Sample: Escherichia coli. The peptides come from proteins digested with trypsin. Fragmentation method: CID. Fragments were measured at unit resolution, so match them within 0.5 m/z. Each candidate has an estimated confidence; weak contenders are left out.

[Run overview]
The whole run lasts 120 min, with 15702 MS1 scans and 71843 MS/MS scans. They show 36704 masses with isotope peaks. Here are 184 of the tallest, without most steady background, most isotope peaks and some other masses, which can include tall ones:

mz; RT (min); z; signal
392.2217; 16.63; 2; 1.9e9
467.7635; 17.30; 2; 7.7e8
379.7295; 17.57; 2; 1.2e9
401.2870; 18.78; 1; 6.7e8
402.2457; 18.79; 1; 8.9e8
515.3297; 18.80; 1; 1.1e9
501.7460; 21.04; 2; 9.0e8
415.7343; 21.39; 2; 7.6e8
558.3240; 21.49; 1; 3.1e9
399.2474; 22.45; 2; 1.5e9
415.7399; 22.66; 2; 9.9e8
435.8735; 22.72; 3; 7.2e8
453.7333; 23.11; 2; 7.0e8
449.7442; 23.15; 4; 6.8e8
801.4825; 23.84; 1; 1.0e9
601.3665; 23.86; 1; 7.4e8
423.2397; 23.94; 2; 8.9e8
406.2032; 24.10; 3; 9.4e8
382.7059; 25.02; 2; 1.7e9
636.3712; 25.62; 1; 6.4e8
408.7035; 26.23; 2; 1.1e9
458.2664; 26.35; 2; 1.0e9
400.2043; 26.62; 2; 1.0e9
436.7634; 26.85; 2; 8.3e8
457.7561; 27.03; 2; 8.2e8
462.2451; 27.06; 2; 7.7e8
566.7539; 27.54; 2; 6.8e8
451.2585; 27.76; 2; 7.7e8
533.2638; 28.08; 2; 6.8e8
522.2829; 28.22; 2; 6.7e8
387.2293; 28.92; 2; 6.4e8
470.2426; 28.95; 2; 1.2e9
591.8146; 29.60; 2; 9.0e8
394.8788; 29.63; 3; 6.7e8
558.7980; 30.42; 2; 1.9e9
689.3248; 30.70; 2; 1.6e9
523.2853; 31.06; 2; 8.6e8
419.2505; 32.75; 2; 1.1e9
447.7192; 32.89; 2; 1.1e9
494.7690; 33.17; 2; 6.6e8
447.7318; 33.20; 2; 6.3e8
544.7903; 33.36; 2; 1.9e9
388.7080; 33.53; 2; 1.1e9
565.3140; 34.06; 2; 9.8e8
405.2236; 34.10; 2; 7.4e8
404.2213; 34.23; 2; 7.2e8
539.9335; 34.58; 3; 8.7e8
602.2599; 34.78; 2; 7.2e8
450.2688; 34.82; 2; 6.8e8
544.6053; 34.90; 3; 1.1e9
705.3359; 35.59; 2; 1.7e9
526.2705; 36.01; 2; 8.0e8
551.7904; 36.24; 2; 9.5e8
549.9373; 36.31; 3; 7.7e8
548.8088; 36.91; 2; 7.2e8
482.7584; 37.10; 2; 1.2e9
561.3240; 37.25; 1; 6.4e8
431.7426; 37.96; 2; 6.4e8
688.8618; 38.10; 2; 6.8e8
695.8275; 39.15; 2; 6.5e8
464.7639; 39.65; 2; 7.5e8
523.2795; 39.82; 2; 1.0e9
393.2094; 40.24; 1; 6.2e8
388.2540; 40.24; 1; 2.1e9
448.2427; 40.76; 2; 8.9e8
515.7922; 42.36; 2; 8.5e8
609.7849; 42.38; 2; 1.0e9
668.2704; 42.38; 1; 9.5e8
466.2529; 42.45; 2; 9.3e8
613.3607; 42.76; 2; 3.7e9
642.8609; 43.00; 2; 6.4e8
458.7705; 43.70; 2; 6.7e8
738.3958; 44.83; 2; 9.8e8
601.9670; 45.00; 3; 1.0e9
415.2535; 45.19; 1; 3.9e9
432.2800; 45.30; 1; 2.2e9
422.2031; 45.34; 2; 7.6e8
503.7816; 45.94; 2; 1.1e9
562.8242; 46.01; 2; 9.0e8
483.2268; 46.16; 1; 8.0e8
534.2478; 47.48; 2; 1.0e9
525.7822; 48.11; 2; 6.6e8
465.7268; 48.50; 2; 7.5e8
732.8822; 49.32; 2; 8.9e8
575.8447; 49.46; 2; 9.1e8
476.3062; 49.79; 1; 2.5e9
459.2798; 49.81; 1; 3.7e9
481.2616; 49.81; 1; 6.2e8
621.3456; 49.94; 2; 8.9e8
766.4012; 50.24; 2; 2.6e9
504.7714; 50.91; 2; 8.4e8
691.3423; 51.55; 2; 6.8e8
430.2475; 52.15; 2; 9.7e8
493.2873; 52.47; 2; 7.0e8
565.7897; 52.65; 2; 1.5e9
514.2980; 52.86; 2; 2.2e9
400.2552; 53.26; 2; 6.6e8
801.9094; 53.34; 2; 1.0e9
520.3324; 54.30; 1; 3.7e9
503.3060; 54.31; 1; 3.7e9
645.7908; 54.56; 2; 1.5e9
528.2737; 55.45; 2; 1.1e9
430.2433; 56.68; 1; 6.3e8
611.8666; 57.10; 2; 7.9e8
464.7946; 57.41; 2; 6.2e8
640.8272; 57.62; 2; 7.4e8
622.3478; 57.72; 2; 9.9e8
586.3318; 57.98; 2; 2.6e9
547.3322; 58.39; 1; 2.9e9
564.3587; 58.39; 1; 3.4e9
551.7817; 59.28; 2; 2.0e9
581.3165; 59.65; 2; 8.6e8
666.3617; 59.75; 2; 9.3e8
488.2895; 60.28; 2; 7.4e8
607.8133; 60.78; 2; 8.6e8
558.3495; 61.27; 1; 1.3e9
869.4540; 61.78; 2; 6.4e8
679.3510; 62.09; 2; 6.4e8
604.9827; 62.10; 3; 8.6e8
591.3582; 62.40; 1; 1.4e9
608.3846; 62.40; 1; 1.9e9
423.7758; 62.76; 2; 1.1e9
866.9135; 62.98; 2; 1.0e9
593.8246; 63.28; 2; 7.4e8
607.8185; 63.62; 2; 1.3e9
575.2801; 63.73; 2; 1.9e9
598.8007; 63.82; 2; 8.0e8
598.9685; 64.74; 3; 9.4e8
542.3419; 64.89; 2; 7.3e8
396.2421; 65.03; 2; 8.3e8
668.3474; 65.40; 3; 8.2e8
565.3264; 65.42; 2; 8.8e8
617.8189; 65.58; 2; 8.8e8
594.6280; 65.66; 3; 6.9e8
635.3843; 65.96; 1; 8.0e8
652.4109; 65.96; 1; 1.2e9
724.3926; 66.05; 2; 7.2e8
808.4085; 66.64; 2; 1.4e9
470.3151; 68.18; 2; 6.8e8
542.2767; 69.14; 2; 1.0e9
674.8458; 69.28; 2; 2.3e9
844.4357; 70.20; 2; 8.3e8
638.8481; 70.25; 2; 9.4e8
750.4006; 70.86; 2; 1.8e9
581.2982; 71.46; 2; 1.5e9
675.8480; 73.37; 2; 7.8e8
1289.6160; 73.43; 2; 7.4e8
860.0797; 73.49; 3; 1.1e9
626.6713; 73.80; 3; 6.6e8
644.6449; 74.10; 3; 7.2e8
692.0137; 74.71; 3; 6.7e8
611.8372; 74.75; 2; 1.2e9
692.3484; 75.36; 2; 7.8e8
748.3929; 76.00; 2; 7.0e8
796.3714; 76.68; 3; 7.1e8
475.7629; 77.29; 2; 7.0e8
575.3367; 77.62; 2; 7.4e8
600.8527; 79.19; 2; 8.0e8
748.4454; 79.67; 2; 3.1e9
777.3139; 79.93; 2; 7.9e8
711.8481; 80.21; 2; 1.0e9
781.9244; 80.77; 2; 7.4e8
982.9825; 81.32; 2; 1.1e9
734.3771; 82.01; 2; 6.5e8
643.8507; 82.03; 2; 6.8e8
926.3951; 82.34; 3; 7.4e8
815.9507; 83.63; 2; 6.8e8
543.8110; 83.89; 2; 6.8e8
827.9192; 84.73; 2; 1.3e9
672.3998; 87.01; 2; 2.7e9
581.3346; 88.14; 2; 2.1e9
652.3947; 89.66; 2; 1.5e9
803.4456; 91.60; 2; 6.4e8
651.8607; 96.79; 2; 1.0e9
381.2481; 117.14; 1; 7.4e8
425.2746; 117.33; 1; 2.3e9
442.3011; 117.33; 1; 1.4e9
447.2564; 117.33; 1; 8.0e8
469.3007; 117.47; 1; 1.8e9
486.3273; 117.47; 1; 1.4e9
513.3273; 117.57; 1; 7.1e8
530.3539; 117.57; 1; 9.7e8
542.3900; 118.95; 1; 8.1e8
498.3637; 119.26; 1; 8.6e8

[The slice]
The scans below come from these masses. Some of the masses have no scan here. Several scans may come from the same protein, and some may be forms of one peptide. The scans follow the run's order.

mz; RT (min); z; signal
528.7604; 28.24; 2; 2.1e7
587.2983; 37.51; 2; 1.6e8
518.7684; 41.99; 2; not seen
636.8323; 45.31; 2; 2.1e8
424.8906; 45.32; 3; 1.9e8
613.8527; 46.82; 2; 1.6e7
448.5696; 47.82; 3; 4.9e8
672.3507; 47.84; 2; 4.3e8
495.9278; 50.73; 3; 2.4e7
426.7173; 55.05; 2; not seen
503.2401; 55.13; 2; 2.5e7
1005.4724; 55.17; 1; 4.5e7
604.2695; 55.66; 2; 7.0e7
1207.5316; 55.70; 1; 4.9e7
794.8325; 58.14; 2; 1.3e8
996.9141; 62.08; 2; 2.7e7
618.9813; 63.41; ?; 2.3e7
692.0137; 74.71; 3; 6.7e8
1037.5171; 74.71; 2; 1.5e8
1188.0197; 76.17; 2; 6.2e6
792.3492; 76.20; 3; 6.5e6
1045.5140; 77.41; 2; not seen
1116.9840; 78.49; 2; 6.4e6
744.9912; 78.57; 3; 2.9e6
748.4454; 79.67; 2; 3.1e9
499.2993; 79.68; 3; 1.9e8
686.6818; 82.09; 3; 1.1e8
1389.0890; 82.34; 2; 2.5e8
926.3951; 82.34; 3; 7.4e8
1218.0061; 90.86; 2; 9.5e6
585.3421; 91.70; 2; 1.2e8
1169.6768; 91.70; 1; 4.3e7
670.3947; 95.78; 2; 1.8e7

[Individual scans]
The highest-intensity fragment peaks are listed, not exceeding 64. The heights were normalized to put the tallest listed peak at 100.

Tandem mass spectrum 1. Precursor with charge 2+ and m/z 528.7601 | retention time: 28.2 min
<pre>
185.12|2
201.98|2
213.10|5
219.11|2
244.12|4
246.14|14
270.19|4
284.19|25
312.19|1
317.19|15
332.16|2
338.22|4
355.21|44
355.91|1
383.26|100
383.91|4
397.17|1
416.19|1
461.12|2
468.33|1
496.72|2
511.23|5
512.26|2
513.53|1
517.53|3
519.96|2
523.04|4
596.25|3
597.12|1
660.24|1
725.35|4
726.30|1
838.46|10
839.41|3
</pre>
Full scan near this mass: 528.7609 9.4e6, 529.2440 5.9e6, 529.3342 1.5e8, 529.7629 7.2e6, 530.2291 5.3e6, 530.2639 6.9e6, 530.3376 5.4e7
Leading candidate: AM(+15.99)IEAGAAAVH - 0.80
Source protein: Isocitrate lyase (aceA, P0A9G6), if the peptide is right
Assignments:
397.17  y4
596.25  y7 +AGA
725.35  y8 +E
838.46  y9 +I
219.11  b2 +AM(+15.99)
332.16  b3 +I
461.12  b4 +E
519.96  precursor-H2O^2
597.12  y7+i
726.30  y8+i
839.41  y9+i

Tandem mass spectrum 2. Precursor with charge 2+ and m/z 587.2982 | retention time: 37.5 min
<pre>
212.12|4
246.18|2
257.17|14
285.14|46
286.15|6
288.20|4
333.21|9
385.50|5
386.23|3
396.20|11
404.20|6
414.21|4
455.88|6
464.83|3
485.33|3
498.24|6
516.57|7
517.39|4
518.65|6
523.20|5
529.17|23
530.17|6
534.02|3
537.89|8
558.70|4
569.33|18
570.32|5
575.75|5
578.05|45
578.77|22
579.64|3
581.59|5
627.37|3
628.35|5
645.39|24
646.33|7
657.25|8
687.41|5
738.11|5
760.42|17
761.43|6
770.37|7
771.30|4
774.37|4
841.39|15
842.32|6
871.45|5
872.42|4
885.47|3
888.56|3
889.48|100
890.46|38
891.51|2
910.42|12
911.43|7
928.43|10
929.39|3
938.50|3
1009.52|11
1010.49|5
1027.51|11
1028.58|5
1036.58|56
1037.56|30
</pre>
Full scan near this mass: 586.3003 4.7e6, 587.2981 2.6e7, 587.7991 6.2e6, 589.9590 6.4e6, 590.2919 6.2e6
Leading candidate: HFEDQLASVK - 0.99
Source protein: Isocitrate lyase (aceA, P0A9G6)
Assignments:
246.18  y2 +VK
333.21  y3 +S
404.20  y4 +A
645.39  y6 +QL
760.42  y7 +D
889.48  y8 +E
1036.58  y9 +F
285.14  b2 +HF
414.21  b3 +E
529.17  b4 +D
657.25  b5 +Q
770.37  b6 +L
841.39  b7 +A
928.43  b8 +S
1027.51  b9 +V
627.37  y6-H2O
628.35  y6-NH3
871.45  y8-H2O
396.20  b3-H2O
910.42  b8-H2O
1009.52  b9-H2O
257.17  a2
578.05  precursor-H2O^2
530.17  b4+i
646.33  y6+i
761.43  y7+i
771.30  b6+i
842.32  b7+i
890.46  y8+i
929.39  b8+i
1028.58  b9+i
1037.56  y9+i

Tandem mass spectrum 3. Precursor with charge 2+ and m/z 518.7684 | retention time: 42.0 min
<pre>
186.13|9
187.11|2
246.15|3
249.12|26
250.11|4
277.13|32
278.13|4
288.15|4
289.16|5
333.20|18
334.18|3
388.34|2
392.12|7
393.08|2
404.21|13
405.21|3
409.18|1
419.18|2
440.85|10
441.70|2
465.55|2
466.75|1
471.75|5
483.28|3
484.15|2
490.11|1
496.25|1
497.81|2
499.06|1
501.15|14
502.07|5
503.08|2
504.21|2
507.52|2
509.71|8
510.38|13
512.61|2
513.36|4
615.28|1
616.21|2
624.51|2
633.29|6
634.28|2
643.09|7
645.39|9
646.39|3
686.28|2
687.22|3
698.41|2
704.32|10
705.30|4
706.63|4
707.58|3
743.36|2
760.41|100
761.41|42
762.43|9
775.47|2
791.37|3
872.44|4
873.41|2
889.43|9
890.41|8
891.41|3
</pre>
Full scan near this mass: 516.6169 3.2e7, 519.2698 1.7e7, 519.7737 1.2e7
Against scan 2, the neutral mass is about 137.06 Da lighter. Recurring here: that scan's y2, y3, y4, y6, y7 and y8. Shifted by that mass: that scan's b3 to 277.13 (b2 here), b4 to 392.12 (b3 here), b6 to 633.29 (b5 here), b7 to 704.32 (b6 here), b8 to 791.37 (b7 here).
Leading candidate: FEDQLASVK - 0.99
Source protein: Isocitrate lyase (aceA, P0A9G6)
Assignments:
246.15  y2 +VK
333.20  y3 +S
404.21  y4 +A
645.39  y6 +QL
760.41  y7 +D
889.43  y8 +E
277.13  b2 +FE
392.12  b3 +D
633.29  b5 +QL
704.32  b6 +A
791.37  b7 +S
890.41  b8 +V
687.22  b6-NH3
249.12  a2
509.71  precursor-H2O^2
393.08  b3+i
405.21  y4+i
634.28  b5+i
646.39  y6+i
705.30  b6+i
761.41  y7+i
891.41  b8+i

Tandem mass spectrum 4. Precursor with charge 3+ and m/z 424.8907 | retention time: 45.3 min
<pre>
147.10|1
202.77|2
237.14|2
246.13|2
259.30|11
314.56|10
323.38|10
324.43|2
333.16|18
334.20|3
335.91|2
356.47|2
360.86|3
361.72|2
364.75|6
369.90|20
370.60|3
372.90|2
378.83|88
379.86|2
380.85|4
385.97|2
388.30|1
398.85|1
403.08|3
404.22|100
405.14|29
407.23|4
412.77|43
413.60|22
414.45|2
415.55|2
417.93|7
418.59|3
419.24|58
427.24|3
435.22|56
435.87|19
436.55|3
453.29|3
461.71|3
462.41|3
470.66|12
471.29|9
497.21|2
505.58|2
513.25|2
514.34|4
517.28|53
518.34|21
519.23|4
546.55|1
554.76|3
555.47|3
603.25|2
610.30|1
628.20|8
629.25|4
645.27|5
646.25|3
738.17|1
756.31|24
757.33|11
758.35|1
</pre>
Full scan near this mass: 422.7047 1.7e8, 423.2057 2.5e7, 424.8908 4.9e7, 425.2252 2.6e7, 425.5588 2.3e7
Relative to scan 2, this peptide measures about 99.07 Da heavier. The peaks in common include scan 2's y2, y3, y4 and y6. Moved by the same mass: that scan's b3 to 513.25 (b4 here), b4 to 628.20 (b5 here), b5 to 756.31 (b6 here).
Leading candidate: VHFEDQLASVK - 0.99
Source protein: Isocitrate lyase (aceA, P0A9G6)
Assignments:
246.13  y2 +VK
333.16  y3 +S
404.22  y4 +A
517.28  y5 +L
259.30  y5^2
645.27  y6 +Q
323.38  y6^2
380.85  y7^2 +D
237.14  b2 +VH
513.25  b4 +FE
628.20  b5 +D
314.56  b5^2
756.31  b6 +Q
378.83  b6^2
435.22  b7^2 +L
470.66  b8^2 +A
514.34  b9^2 +S
369.90  b6-H2O^2
419.24  precursor-H2O^3
405.14  y4+i
518.34  y5+i
629.25  b5+i
757.33  b6+i

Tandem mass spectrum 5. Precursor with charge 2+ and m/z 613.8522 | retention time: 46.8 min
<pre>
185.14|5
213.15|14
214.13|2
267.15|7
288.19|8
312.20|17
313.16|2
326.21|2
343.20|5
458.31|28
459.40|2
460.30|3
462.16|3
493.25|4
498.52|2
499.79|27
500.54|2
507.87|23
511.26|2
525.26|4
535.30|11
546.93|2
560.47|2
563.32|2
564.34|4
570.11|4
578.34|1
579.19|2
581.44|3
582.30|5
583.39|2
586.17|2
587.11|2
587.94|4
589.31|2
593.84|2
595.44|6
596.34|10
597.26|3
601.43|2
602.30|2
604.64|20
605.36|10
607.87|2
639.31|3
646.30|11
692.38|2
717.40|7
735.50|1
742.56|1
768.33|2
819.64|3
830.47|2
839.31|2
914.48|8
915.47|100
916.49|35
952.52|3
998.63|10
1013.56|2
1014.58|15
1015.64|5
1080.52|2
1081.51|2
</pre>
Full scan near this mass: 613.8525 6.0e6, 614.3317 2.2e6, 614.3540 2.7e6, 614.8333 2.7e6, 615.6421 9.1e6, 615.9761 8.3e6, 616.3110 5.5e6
Leading candidate: VLVPTQ(+0.98)EAIQK - 0.95
Source protein: Isocitrate lyase (aceA, P0A9G6)
Assignments:
717.40  y6
915.47  y8 +PT
458.31  y8^2
1014.58  y9 +V
507.87  y9^2
564.34  y10^2 +L
213.15  b2 +VL
312.20  b3 +V
639.31  b6 +PTQ(+0.98)
839.31  b8 +EA
952.52  b9 +I
1080.52  b10 +Q
185.14  a2
604.64  precursor-H2O^2
916.49  y8+i
1015.64  y9+i

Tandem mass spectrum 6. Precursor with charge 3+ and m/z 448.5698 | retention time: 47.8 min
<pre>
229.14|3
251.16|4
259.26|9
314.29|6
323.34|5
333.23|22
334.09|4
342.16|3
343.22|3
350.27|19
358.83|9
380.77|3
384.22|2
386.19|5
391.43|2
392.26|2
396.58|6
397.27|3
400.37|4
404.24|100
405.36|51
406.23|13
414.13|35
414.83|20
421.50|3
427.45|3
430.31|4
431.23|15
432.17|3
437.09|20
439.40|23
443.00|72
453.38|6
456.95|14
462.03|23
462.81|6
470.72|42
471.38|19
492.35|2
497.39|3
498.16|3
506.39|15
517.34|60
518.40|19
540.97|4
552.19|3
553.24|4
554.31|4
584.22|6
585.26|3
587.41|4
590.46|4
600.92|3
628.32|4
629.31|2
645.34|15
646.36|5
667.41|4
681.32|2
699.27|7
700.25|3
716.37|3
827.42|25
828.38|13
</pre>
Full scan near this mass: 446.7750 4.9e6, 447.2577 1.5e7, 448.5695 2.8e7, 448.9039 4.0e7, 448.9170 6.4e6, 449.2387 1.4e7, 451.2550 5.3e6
Compared with scan 4, this peptide measures about 71.04 Da heavier. Recurring here: that scan's y3, y4, y5, y5^2, y6, y6^2 and y7^2. Moved by the same mass, divided by the ion's charge: scan 4's b4 to 584.22 (b5 here), b5 to 699.27 (b6 here), b5^2 to 350.27 (b6^2 here), b6 to 827.42 (b7 here), b6^2 to 414.13 (b7^2 here).
Leading candidate: AVHFEDQLASVK - 0.99
Source protein: Isocitrate lyase (aceA, P0A9G6)
Assignments:
333.23  y3 +SVK
404.24  y4 +A
517.34  y5 +L
259.26  y5^2
645.34  y6 +Q
323.34  y6^2
380.77  y7^2 +D
587.41  y10^2 +HFE
584.22  b5
699.27  b6 +D
350.27  b6^2
827.42  b7 +Q
414.13  b7^2
470.72  b8^2 +L
506.39  b9^2 +A
229.14  y2-NH3
681.32  b6-H2O
518.40  y5+i
585.26  b5+i
646.36  y6+i
700.25  b6+i
828.38  b7+i

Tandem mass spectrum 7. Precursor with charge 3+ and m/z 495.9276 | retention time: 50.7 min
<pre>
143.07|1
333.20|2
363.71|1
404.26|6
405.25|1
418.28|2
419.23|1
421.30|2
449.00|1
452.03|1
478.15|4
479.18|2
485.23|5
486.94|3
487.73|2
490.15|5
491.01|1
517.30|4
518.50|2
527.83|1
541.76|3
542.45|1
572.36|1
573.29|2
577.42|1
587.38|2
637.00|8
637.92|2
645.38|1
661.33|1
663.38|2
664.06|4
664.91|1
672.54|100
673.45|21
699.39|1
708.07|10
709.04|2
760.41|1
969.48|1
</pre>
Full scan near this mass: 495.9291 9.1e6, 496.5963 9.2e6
Compared with scan 6, this peptide measures about 142.07 Da heavier. The peaks in common include scan 6's y4, y5 and y10^2. Moved by the same mass, divided by the ion's charge: that scan's b6^2 to 421.30 (b8^2 here), b7^2 to 485.23 (b9^2 here), b8^2 to 541.76 (b10^2 here).
Leading candidate: AAAVHFEDQLASVK - 0.99
Source protein: Isocitrate lyase (aceA, P0A9G6)
Assignments:
404.26  y4
517.30  y5 +L
587.38  y10^2
637.00  y11^2 +V
672.54  y12^2 +A
708.07  y13^2 +A
421.30  b8^2
485.23  b9^2 +Q
541.76  b10^2 +L
490.15  precursor-H2O^3
405.25  y4+i

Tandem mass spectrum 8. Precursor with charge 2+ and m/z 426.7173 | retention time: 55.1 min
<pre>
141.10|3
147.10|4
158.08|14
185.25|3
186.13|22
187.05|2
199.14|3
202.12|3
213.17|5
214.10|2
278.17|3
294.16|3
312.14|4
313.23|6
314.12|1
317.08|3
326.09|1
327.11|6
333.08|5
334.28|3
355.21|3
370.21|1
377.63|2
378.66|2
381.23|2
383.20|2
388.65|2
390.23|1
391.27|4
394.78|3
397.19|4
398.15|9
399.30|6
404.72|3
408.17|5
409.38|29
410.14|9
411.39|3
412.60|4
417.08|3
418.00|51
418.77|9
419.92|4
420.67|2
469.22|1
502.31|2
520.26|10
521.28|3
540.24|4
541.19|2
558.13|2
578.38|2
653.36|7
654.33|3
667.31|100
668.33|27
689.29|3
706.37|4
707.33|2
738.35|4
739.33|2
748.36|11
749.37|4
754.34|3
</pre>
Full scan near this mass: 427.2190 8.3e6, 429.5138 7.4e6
Leading candidate: NAFELMK - 0.99
Source protein: Isocitrate lyase (aceA, P0A9G6)
Assignments:
147.10  y1 +K
278.17  y2 +M
391.27  y3 +L
520.26  y4 +E
667.31  y5 +F
738.35  y6 +A
186.13  b2 +NA
333.08  b3 +F
706.37  b6 +ELM
689.29  b6-NH3
158.08  a2
418.00  precursor-H2O^2
521.28  y4+i
668.33  y5+i
707.33  b6+i
739.33  y6+i

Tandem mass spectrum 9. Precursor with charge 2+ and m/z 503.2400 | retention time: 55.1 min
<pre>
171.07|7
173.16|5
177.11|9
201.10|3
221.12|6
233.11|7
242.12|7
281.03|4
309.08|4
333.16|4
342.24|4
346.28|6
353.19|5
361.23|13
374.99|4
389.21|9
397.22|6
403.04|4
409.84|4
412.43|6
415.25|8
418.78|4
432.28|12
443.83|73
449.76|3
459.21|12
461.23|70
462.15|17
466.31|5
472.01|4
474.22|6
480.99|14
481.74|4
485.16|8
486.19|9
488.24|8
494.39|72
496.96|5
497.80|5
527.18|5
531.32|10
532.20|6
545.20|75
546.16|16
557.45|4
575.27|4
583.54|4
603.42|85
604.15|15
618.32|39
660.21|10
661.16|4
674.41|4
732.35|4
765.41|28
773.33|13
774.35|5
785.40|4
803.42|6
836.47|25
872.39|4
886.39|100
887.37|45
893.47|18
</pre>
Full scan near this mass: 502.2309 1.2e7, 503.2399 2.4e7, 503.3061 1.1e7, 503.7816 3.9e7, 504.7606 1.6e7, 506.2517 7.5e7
Leading candidate: TDADAADLIT - 0.99
Source protein: Isocitrate lyase (aceA, P0A9G6)
Assignments:
233.11  y2 +IT
346.28  y3 +L
461.23  y4 +D
603.42  y6 +AA
403.04  b4
474.22  b5 +A
545.20  b6 +A
660.21  b7 +D
773.33  b8 +L
886.39  b9 +I
527.18  b6-H2O
494.39  precursor-H2O^2
462.15  y4+i
546.16  b6+i
661.16  b7+i
774.35  b8+i
887.37  b9+i

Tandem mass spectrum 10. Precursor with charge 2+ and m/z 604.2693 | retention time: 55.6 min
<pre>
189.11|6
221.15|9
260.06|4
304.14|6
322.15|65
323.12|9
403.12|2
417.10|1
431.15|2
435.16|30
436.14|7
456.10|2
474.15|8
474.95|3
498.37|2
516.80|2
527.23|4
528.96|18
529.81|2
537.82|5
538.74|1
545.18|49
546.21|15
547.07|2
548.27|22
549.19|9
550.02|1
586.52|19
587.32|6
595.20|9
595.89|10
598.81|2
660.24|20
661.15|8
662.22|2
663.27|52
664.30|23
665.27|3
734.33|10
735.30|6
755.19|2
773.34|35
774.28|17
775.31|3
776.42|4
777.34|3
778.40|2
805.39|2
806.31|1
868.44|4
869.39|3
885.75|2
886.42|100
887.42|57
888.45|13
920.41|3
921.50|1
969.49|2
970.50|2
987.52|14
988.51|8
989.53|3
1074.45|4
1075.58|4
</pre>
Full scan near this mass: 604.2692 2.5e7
Against scan 9, the neutral mass is about 202.06 Da heavier. Shared peaks include scan 9's b4, b5, b6, b7, b8 and b9. Moved by the same mass: that scan's y2 to 435.16 (y4 here), y3 to 548.27 (y5 here), y4 to 663.27 (y6 here), y6 to 805.39 (y8 here).
Leading candidate: TDADAADLITSD - 0.99
Source protein: Isocitrate lyase (aceA, P0A9G6)
Assignments:
221.15  y2 +SD
322.15  y3 +T
435.16  y4 +I
548.27  y5 +L
663.27  y6 +D
734.33  y7 +A
805.39  y8 +A
920.41  y9 +D
403.12  b4
474.15  b5 +A
545.18  b6 +A
660.24  b7 +D
773.34  b8 +L
886.42  b9 +I
987.52  b10 +T
1074.45  b11 +S
304.14  y3-H2O
527.23  b6-H2O
868.44  b9-H2O
969.49  b10-H2O
189.11  a2
260.06  a3
595.20  precursor-H2O^2
436.14  y4+i
546.21  b6+i
549.19  y5+i
661.15  b7+i
664.30  y6+i
735.30  y7+i
774.28  b8+i
806.31  y8+i
887.42  b9+i
921.50  y9+i
988.51  b10+i
1075.58  b11+i

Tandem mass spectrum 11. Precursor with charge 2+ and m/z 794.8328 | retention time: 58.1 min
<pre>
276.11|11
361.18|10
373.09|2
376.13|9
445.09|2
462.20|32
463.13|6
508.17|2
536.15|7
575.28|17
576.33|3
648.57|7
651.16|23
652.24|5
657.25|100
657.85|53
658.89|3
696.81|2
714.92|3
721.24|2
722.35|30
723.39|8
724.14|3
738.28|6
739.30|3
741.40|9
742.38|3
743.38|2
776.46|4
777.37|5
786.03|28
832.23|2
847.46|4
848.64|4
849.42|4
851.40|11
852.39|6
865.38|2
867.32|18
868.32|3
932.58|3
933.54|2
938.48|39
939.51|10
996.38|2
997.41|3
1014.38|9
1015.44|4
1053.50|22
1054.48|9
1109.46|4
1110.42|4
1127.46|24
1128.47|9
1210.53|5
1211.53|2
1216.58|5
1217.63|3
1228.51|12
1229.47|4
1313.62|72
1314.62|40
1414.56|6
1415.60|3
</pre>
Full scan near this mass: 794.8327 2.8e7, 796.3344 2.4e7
Leading candidate: C(+57.02)DPYDSEFITGER - 0.99
Source protein: Isocitrate lyase (aceA, P0A9G6)
Assignments:
361.18  y3 +GER
462.20  y4 +T
575.28  y5 +I
722.35  y6 +F
851.40  y7 +E
938.48  y8 +S
1053.50  y9 +D
1216.58  y10 +Y
1313.62  y11 +P
657.25  y11^2
714.92  y12^2 +D
276.11  b2 +C(+57.02)D
373.09  b3 +P
536.15  b4 +Y
651.16  b5 +D
738.28  b6 +S
867.32  b7 +E
1014.38  b8 +F
1127.46  b9 +I
1228.51  b10 +T
1414.56  b12 +GE
721.24  b6-NH3
849.42  b7-H2O
996.38  b8-H2O
1109.46  b9-H2O
1110.42  b9-NH3
1210.53  b10-H2O
508.17  a4
786.03  precursor-H2O^2
463.13  y4+i
576.33  y5+i
652.24  b5+i
723.39  y6+i
739.30  b6+i
852.39  y7+i
868.32  b7+i
939.51  y8+i
1015.44  b8+i
1054.48  y9+i
1128.47  b9+i
1211.53  b10-H2O+i
1217.63  y10+i
1229.47  b10+i
1314.62  y11+i
1415.60  b12+i

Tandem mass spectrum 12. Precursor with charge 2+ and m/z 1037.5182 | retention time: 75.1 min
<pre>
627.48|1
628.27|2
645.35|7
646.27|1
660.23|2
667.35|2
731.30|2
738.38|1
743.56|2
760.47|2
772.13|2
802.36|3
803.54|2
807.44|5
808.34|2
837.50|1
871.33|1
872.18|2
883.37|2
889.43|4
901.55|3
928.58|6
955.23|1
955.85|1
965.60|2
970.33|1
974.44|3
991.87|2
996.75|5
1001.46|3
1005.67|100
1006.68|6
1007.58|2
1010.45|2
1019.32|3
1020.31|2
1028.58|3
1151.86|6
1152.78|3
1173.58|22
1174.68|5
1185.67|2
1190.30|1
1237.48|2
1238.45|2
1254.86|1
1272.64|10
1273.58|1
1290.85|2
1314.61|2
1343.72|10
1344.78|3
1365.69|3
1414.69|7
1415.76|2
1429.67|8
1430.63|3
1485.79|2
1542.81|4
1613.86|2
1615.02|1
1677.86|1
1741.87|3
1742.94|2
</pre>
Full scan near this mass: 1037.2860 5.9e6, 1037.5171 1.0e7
Relative to scan 6, this peptide measures about 730.33 Da heavier. The peaks in common include that scan's y6. Moved by the same mass: that scan's b5 to 1314.61 (b13 here), b6 to 1429.67 (b14 here).
Leading candidate: AM(+15.99)IEAGAAAVHFEDQLASVK - 0.99
Source protein: Isocitrate lyase (aceA, P0A9G6)
Assignments:
645.35  y6
889.43  y8 +ED
1173.58  y10 +HF
1272.64  y11 +V
1343.72  y12 +A
1414.69  y13 +A
1485.79  y14 +A
1542.81  y15 +G
807.44  y16^2 +A
928.58  y18^2 +IE
660.23  b7
802.36  b9 +AA
901.55  b10 +V
1185.67  b12 +HF
1314.61  b13 +E
1429.67  b14 +D
1741.87  b17 +QLA
1028.58  precursor-H2O^2
646.27  y6+i
803.54  b9+i
1174.68  y10+i
1273.58  y11+i
1344.78  y12+i
1415.76  y13+i
1430.63  b14+i

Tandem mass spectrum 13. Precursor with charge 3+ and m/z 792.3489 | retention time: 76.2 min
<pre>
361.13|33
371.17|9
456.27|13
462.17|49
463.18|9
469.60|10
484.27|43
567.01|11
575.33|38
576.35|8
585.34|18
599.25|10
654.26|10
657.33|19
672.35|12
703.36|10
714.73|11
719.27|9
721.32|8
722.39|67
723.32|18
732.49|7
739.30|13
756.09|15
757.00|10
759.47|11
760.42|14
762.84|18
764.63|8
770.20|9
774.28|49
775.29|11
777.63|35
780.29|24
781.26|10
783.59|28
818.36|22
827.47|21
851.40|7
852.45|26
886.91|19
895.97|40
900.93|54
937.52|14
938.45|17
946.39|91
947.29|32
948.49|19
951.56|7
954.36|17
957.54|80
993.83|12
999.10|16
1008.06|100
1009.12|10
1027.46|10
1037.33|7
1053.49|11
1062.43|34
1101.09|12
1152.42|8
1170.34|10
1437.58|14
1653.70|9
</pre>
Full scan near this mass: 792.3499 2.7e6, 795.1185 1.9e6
Against scan 11, the neutral mass is about 786.37 Da heavier. The peaks in common include that scan's y4, y5, y6, y7, y8, y9, y11^2 and y12^2. Shifted by that mass: that scan's b2 to 1062.43 (b10 here), b5 to 1437.58 (b13 here), b7 to 1653.70 (b15 here).
Leading candidate: AADLITSDC(+57.02)DPYDSEFITGER - 0.99
Source protein: Isocitrate lyase (aceA, P0A9G6)
Assignments:
361.13  y3 +GER
462.17  y4 +T
575.33  y5 +I
722.39  y6 +F
851.40  y7 +E
938.45  y8 +S
1053.49  y9 +D
657.33  y11^2 +PY
714.73  y12^2 +D
852.45  y14^2 +DC(+57.02)
895.97  y15^2 +S
946.39  y16^2 +T
1152.42  y20^2
371.17  b4
484.27  b5 +I
585.34  b6 +T
672.35  b7 +S
1062.43  b10 +DC(+57.02)D
1437.58  b13 +PYD
719.27  b13^2
762.84  b14^2 +S
1653.70  b15 +E
827.47  b15^2
900.93  b16^2 +F
957.54  b17^2 +I
1008.06  b18^2 +T
1101.09  b20^2 +GE
886.91  y15-H2O^2
937.52  y16-H2O^2
654.26  b7-H2O
818.36  b15-H2O^2
999.10  b18-H2O^2
1027.46  b19-H2O^2
456.27  a5
463.18  y4+i
576.35  y5+i
723.32  y6+i

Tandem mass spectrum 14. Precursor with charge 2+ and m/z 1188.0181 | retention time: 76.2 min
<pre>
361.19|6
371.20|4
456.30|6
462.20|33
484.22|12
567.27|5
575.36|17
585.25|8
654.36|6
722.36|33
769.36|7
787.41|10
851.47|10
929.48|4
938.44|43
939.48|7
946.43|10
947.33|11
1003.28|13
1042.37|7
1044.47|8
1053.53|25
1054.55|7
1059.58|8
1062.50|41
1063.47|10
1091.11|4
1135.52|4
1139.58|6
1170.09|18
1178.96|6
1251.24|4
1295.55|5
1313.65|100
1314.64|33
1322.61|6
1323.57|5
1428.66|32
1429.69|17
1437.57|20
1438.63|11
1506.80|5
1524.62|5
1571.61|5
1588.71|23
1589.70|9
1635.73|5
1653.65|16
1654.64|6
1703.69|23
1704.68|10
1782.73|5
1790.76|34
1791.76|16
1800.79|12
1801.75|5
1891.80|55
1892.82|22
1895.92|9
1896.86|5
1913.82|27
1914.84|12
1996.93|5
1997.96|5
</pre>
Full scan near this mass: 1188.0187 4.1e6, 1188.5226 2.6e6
Same neutral mass as scan 13, in a different charge state and at about the same time. Recurring here: that scan's y3, y4, y5, y6, y7, y8, y9 and y16^2.
Leading candidate: AADLITSDC(+57.02)DPYDSEFITGER - 0.99
Source protein: Isocitrate lyase (aceA, P0A9G6)
Assignments:
361.19  y3 +GER
462.20  y4 +T
575.36  y5 +I
722.36  y6 +F
851.47  y7 +E
938.44  y8 +S
1053.53  y9 +D
1313.65  y11 +PY
1428.66  y12 +D
1588.71  y13 +C(+57.02)
1703.69  y14 +D
1790.76  y15 +S
1891.80  y16 +T
946.43  y16^2
1003.28  y17^2 +I
1059.58  y18^2 +L
371.20  b4
484.22  b5 +I
585.25  b6 +T
787.41  b8 +SD
947.33  b9 +C(+57.02)
1062.50  b10 +D
1322.61  b12 +PY
1437.57  b13 +D
1524.62  b14 +S
1653.65  b15 +E
1800.79  b16 +F
1913.82  b17 +I
1295.55  y11-H2O
1571.61  y13-NH3
567.27  b6-H2O
654.36  b7-H2O
769.36  b8-H2O
929.48  b9-H2O
1044.47  b10-H2O
1635.73  b15-H2O
1782.73  b16-H2O
1895.92  b17-H2O
1996.93  b18-H2O
456.30  a5
1178.96  precursor-H2O^2
939.48  y8+i
1054.55  y9+i
1063.47  b10+i
1314.64  y11+i
1323.57  b12+i
1429.69  y12+i
1438.63  b13+i
1589.70  y13+i
1654.64  b15+i
1704.68  y14+i
1791.76  y15+i
1801.75  b16+i
1892.82  y16+i
1896.86  b17-H2O+i
1914.84  b17+i
1997.96  b18-H2O+i

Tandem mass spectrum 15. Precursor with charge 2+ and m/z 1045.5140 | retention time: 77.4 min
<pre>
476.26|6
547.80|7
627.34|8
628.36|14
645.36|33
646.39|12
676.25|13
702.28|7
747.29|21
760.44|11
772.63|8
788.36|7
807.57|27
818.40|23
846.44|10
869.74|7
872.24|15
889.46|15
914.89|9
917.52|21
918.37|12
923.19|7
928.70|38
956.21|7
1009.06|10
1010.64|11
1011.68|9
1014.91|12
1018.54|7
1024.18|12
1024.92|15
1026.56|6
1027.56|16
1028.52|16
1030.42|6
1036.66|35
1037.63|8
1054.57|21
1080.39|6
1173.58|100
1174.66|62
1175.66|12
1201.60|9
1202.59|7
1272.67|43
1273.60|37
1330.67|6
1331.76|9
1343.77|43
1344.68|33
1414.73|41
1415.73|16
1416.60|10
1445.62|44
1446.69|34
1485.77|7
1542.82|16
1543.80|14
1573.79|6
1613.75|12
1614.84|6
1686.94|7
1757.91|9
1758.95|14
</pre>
Compared with scan 12, the neutral mass is about 15.99 Da heavier. Recurring here: that scan's y10, y11, y12, y13, y14, y15, y16^2 and y18^2. Moved by the same mass: scan 12's b7 to 676.25, b9 to 818.40, b10 to 917.52, b12 to 1201.60, b13 to 1330.67.
Leading candidate: AM(+31.99)IEAGAAAVHFEDQLASVK - 0.90
Source protein: Isocitrate lyase (aceA, P0A9G6)
Assignments:
645.36  y6
760.44  y7 +D
889.46  y8 +E
1173.58  y10 +HF
1272.67  y11 +V
1343.77  y12 +A
1414.73  y13 +A
1485.77  y14 +A
1542.82  y15 +G
1613.75  y16 +A
807.57  y16^2
872.24  y17^2 +E
928.70  y18^2 +I
676.25  b7
747.29  b8 +A
818.40  b9 +A
917.52  b10 +V
1054.57  b11 +H
1201.60  b12 +F
1330.67  b13 +E
1445.62  b14 +D
1573.79  b15 +Q
1686.94  b16 +L
1757.91  b17 +A
627.34  y6-H2O
628.36  y6-NH3
1018.54  y9-H2O
1026.56  a11
1036.66  precursor-H2O^2
646.39  y6+i
918.37  b10+i
1174.66  y10+i
1202.59  b12+i
1273.60  y11+i
1344.68  y12+i
1415.73  y13+i
1446.69  b14+i
1543.80  y15+i
1614.84  y16+i

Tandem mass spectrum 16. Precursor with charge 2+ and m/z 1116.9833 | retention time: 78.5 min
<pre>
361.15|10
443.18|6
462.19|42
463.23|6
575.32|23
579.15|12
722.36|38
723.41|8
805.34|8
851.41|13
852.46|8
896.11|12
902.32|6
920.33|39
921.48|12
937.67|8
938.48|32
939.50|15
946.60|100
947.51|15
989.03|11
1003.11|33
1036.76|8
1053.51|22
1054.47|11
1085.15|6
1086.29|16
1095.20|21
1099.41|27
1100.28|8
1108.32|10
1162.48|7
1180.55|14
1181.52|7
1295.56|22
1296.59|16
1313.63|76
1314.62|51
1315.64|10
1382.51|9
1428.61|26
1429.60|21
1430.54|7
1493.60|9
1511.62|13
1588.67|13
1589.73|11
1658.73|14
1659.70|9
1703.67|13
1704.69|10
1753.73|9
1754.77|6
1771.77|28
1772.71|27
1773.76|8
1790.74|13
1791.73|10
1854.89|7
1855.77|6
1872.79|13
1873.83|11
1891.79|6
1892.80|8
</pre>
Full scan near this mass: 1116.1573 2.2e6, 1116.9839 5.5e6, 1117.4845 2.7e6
Against scan 14, this peptide measures about 142.07 Da lighter. Shared peaks include scan 14's y11, y12, y13, y14, y15, y16, y16^2 and y17^2. Moved by the same mass: that scan's b6 to 443.18 (b4 here), b9 to 805.34 (b7 here), b10 to 920.33 (b8 here), b12 to 1180.55 (b10 here), b13 to 1295.56 (b11 here).
Leading candidate: DLITSDC(+57.02)DPYDSEFITGER - 0.99
Source protein: Isocitrate lyase (aceA, P0A9G6)
Assignments:
361.15  y3 +GER
462.19  y4 +T
575.32  y5 +I
722.36  y6 +F
851.41  y7 +E
938.48  y8 +S
1053.51  y9 +D
1313.63  y11 +PY
1428.61  y12 +D
1588.67  y13 +C(+57.02)
1703.67  y14 +D
1790.74  y15 +S
896.11  y15^2
1891.79  y16 +T
946.60  y16^2
1003.11  y17^2 +I
443.18  b4
805.34  b7 +SDC(+57.02)
920.33  b8 +D
1180.55  b10 +PY
1295.56  b11 +D
1382.51  b12 +S
1511.62  b13 +E
1658.73  b14 +F
1771.77  b15 +I
1872.79  b16 +T
902.32  b8-H2O
1162.48  b10-H2O
1493.60  b13-H2O
1753.73  b15-H2O
1854.89  b16-H2O
1108.32  precursor-H2O^2
463.23  y4+i
723.41  y6+i
939.50  y8+i
1054.47  y9+i
1181.52  b10+i
1314.62  y11+i
1429.60  y12+i
1589.73  y13+i
1659.70  b14+i
1704.69  y14+i
1791.73  y15+i
1855.77  b16-H2O+i
1873.83  b16+i
1892.80  y16+i

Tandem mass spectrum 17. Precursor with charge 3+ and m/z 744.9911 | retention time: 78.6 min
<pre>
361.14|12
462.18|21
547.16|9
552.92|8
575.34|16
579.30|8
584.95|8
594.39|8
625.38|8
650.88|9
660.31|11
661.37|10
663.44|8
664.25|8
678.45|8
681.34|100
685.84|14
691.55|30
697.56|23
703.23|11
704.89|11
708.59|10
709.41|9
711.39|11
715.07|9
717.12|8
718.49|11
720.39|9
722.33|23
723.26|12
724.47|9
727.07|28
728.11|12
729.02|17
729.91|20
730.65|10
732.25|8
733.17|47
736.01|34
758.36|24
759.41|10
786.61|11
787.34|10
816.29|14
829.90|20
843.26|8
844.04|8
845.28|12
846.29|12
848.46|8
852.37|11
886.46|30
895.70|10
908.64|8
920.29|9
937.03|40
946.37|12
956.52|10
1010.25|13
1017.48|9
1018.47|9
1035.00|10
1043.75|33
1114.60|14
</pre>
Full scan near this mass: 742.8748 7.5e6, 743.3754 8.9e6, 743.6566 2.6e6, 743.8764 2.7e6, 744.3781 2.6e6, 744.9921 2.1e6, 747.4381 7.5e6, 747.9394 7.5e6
Same neutral mass as scan 16, at another charge and at about the same time. Shared peaks include that scan's b8, y3, y4, y5, y6 and y16^2.
Leading candidate: DLITSDC(+57.02)DPYDSEFITGER - 0.99
Source protein: Isocitrate lyase (aceA, P0A9G6)
Assignments:
361.14  y3 +GER
462.18  y4 +T
575.34  y5 +I
722.33  y6 +F
715.07  y12^2
852.37  y14^2 +DC(+57.02)
946.37  y16^2 +TS
920.29  b8
1017.48  b9 +P
691.55  b12^2 +YDS
829.90  b14^2 +EF
886.46  b15^2 +I
937.03  b16^2 +T
787.34  b7-H2O
723.26  y6+i

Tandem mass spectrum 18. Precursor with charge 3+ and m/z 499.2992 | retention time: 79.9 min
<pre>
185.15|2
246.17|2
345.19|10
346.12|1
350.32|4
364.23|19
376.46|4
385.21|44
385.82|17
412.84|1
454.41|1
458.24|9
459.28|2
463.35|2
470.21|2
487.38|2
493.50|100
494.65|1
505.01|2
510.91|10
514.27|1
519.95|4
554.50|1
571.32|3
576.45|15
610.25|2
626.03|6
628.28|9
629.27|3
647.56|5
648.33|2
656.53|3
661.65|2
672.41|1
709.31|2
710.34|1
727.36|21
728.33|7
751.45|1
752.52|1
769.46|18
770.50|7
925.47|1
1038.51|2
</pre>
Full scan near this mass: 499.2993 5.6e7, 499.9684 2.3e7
Leading candidate: LAADVTGVPTLLVAR - 0.99
Source protein: Isocitrate lyase (aceA, P0A9G6)
Assignments:
246.17  y2 +AR
345.19  y3 +V
458.24  y4 +L
769.46  y7 +PTL
385.21  y7^2
656.53  y13^2
470.21  b5
628.28  b7 +TG
727.36  b8 +V
364.23  b8^2
1038.51  b11 +PTL
519.95  b11^2
576.45  b12^2 +L
626.03  b13^2 +V
661.65  b14^2 +A
647.56  y13-H2O^2
709.31  b8-H2O
510.91  b11-H2O^2
493.50  precursor-H2O^3
459.28  y4+i
629.27  b7+i
710.34  b8-H2O+i
728.33  b8+i
770.50  y7+i

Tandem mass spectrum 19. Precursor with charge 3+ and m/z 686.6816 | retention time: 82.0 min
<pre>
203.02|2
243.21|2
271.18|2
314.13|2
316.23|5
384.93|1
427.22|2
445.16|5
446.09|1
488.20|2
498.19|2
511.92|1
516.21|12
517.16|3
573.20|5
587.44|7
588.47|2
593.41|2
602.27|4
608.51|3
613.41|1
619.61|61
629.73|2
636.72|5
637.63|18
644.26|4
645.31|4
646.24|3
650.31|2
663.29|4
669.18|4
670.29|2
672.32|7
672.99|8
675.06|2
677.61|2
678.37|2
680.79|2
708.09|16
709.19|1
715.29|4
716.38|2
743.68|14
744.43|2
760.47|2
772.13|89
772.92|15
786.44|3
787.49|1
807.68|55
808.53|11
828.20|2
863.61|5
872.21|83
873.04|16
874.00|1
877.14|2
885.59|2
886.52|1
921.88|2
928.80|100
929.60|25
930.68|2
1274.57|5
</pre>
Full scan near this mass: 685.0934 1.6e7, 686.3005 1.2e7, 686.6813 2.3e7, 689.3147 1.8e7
Against scan 12, this peptide measures about 16.00 Da lighter. Recurring here: scan 12's y16^2 and y18^2. Shifted by that mass: that scan's b7 to 644.26, b9 to 786.44.
Leading candidate: AMIEAGAAAVHFEDQLASVK - 0.99
Source protein: Isocitrate lyase (aceA, P0A9G6)
Assignments:
587.44  y10^2
636.72  y11^2 +V
672.32  y12^2 +A
708.09  y13^2 +A
743.68  y14^2 +A
772.13  y15^2 +G
807.68  y16^2 +A
872.21  y17^2 +E
928.80  y18^2 +I
619.61  y18^3
445.16  b4
516.21  b5 +A
573.20  b6 +G
644.26  b7 +A
715.29  b8 +A
786.44  b9 +A
680.79  precursor-H2O^3
446.09  b4+i
716.38  b8+i
787.49  b9+i

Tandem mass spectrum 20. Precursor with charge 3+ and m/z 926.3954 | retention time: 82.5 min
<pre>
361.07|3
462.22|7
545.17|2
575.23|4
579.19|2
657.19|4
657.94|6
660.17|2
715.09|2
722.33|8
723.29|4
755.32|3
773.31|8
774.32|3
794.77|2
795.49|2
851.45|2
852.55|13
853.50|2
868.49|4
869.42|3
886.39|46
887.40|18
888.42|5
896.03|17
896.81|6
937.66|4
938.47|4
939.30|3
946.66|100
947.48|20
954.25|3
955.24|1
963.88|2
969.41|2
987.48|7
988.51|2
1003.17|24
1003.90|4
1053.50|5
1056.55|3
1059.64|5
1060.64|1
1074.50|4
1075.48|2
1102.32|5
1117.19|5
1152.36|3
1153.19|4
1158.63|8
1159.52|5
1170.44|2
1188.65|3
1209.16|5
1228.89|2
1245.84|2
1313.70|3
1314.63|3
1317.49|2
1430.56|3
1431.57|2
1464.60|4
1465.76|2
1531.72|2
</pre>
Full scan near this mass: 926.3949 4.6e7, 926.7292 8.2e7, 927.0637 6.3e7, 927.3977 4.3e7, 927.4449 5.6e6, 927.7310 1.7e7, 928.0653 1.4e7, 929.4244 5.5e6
Against scan 13, the neutral mass is about 402.14 Da heavier. The peaks in common include scan 13's y5, y6, y7, y8, y9, y14^2, y15^2 and y16^2. Moved by the same mass: that scan's b4 to 773.31 (b8 here), b5 to 886.39 (b9 here), b6 to 987.48 (b10 here), b7 to 1074.50 (b11 here), b10 to 1464.60 (b14 here).
Leading candidate: TDADAADLITSDC(+57.02)DPYDSEFITGER - 0.99
Source protein: Isocitrate lyase (aceA, P0A9G6)
Assignments:
462.22  y4
575.23  y5 +I
722.33  y6 +F
851.45  y7 +E
938.47  y8 +S
1053.50  y9 +D
1313.70  y11 +PY
794.77  y13^2 +C(+57.02)D
852.55  y14^2 +D
896.03  y15^2 +S
946.66  y16^2 +T
1003.17  y17^2 +I
1059.64  y18^2 +L
1117.19  y19^2 +D
545.17  b6
660.17  b7 +D
773.31  b8 +L
886.39  b9 +I
987.48  b10 +T
1074.50  b11 +S
1464.60  b14 +DC(+57.02)D
1158.63  b21^2
1209.16  b22^2 +T
755.32  b8-H2O
868.49  b9-H2O
969.41  b10-H2O
1056.55  b11-H2O
723.29  y6+i
774.32  b8+i
869.42  b9-H2O+i
887.40  b9+i
939.30  y8+i
988.51  b10+i
1075.48  b11+i
1314.63  y11+i
1465.76  b14+i

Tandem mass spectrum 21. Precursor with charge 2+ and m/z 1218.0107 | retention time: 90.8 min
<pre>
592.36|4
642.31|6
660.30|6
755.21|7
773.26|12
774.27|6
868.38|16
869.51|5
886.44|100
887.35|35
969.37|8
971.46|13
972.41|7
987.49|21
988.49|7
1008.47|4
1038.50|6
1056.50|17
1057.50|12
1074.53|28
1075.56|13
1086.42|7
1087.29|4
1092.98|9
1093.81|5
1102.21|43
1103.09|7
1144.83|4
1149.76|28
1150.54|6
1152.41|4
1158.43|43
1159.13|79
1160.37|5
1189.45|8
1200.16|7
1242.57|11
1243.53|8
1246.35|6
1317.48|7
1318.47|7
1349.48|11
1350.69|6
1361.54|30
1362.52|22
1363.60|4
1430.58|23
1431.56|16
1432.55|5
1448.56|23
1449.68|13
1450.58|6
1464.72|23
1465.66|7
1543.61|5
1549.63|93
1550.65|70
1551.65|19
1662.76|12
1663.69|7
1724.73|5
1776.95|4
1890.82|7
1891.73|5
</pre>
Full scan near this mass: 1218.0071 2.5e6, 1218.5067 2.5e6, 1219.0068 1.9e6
Against scan 20, this peptide measures about 342.16 Da lighter. The peaks in common include scan 20's b7, b8, b9, b10, b11 and b14. Moved by the same mass: that scan's y11 to 971.46 (y8 here).
Leading candidate: TDADAADLITSDC(+57.02)DPYDSEFIT - 0.90
Source protein: Isocitrate lyase (aceA, P0A9G6)
Assignments:
971.46  y8
1086.42  y9 +D
1361.54  y11 +DC(+57.02)
1448.56  y12 +S
1549.63  y13 +T
1662.76  y14 +I
1890.82  y16 +DL
660.30  b7
773.26  b8 +L
886.44  b9 +I
987.49  b10 +T
1074.53  b11 +S
1189.45  b12 +D
1349.48  b13 +C(+57.02)
1464.72  b14 +D
1724.73  b16 +PY
1430.58  y12-H2O
642.31  b7-H2O
755.21  b8-H2O
868.38  b9-H2O
969.37  b10-H2O
1056.50  b11-H2O
1543.61  b15-H2O
774.27  b8+i
869.51  b9-H2O+i
887.35  b9+i
972.41  y8+i
988.49  b10+i
1057.50  b11-H2O+i
1075.56  b11+i
1087.29  y9+i
1362.52  y11+i
1431.56  y12-H2O+i
1449.68  y12+i
1465.66  b14+i
1550.65  y13+i
1663.69  y14+i
1891.73  y16+i

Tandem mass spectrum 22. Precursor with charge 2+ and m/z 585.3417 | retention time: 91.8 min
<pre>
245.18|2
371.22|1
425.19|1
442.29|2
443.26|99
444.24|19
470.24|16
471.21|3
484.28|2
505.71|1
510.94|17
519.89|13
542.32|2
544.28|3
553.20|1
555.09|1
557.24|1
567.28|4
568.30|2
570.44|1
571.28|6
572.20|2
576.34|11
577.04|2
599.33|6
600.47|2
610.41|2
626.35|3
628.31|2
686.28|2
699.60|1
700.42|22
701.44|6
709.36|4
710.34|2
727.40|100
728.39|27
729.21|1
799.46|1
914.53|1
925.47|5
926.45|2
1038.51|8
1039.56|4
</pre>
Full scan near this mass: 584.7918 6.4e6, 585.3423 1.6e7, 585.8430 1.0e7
Compared with scan 18, the neutral mass is about 326.21 Da lighter. Shared peaks include that scan's b5, b7 and b8. Moved by the same mass: that scan's y7 to 443.26 (y4 here).
Leading candidate: LAADVTGVPTLL - 0.99
Source protein: Isocitrate lyase (aceA, P0A9G6)
Assignments:
245.18  y2 +LL
443.26  y4 +PT
542.32  y5 +V
599.33  y6 +G
700.42  y7 +T
470.24  b5
571.28  b6 +T
628.31  b7 +G
727.40  b8 +V
925.47  b10 +PT
709.36  b8-H2O
576.34  precursor-H2O^2
444.24  y4+i
471.21  b5+i
572.20  b6+i
600.47  y6+i
701.44  y7+i
710.34  b8-H2O+i
728.39  b8+i
926.45  b10+i

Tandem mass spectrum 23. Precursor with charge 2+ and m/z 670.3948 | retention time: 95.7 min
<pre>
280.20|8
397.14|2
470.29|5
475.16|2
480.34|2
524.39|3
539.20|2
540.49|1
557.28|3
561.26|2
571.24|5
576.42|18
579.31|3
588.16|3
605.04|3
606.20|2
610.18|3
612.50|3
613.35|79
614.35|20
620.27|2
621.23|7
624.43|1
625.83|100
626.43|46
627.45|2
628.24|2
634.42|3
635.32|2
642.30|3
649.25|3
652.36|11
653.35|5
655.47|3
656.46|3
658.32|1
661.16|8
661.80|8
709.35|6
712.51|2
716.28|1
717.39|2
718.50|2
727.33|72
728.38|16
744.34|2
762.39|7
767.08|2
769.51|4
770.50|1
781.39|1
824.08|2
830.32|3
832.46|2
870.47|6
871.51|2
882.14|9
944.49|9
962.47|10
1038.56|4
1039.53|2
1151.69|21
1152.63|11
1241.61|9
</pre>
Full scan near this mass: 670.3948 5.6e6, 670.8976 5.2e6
Against scan 18, this peptide measures about 156.10 Da lighter. Shared peaks include that scan's b5, b7, b8 and b11. Moved by the same mass: that scan's y7 to 613.35 (y6 here).
Leading candidate: LAADVTGVPTLLVA - 0.99
Source protein: Isocitrate lyase (aceA, P0A9G6)
Assignments:
613.35  y6
712.51  y7 +V
769.51  y8 +G
870.47  y9 +T
470.29  b5
571.24  b6 +T
628.24  b7 +G
727.33  b8 +V
1038.56  b11 +PTL
1151.69  b12 +L
709.35  b8-H2O
614.35  y6+i
728.38  b8+i
770.50  y8+i
871.51  y9+i
1039.53  b11+i
1152.63  b12+i

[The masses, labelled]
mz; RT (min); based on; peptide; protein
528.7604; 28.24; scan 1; AM(+15.99)IEAGAAAVH (uncertain); aceA, if the peptide is right
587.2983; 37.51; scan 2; HFEDQLASVK; aceA
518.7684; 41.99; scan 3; FEDQLASVK; aceA
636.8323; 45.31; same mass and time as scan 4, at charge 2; VHFEDQLASVK; aceA
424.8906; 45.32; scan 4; VHFEDQLASVK; aceA
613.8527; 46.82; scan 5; VLVPTQ(+0.98)EAIQK; aceA
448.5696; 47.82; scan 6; AVHFEDQLASVK; aceA
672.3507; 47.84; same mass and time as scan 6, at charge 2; AVHFEDQLASVK; aceA
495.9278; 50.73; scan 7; AAAVHFEDQLASVK; aceA
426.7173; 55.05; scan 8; NAFELMK; aceA
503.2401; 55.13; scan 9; TDADAADLIT; aceA
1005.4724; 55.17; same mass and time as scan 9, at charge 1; TDADAADLIT; aceA
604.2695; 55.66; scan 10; TDADAADLITSD; aceA
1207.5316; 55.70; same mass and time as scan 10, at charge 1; TDADAADLITSD; aceA
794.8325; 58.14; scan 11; C(+57.02)DPYDSEFITGER; aceA
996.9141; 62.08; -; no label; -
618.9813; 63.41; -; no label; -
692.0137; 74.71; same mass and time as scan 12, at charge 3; AM(+15.99)IEAGAAAVHFEDQLASVK; aceA
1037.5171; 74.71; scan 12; AM(+15.99)IEAGAAAVHFEDQLASVK; aceA
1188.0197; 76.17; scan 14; AADLITSDC(+57.02)DPYDSEFITGER; aceA
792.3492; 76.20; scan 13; AADLITSDC(+57.02)DPYDSEFITGER; aceA
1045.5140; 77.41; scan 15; AM(+31.99)IEAGAAAVHFEDQLASVK; aceA
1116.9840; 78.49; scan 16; DLITSDC(+57.02)DPYDSEFITGER; aceA
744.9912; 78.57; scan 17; DLITSDC(+57.02)DPYDSEFITGER; aceA
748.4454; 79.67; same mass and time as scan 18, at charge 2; LAADVTGVPTLLVAR; aceA
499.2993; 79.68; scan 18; LAADVTGVPTLLVAR; aceA
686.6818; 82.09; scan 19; AMIEAGAAAVHFEDQLASVK; aceA
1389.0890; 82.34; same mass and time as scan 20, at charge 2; TDADAADLITSDC(+57.02)DPYDSEFITGER; aceA
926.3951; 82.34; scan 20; TDADAADLITSDC(+57.02)DPYDSEFITGER; aceA
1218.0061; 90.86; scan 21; TDADAADLITSDC(+57.02)DPYDSEFIT; aceA
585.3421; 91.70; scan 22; LAADVTGVPTLL; aceA
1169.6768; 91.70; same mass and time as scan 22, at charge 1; LAADVTGVPTLL; aceA
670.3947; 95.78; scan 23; LAADVTGVPTLLVA; aceA

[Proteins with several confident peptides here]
- Scans 2, 3, 4, 5, 6, 7, 8, 9, 10, 11, 12, 13, 14, 15, 16, 17, 18, 19, 20, 21, 22 and 23: 18 peptides of Isocitrate lyase (aceA, P0A9G6). These scans cover residues 167-193, 202-212 and 218-257 of its 434 residues. Scan 1 may belong here too.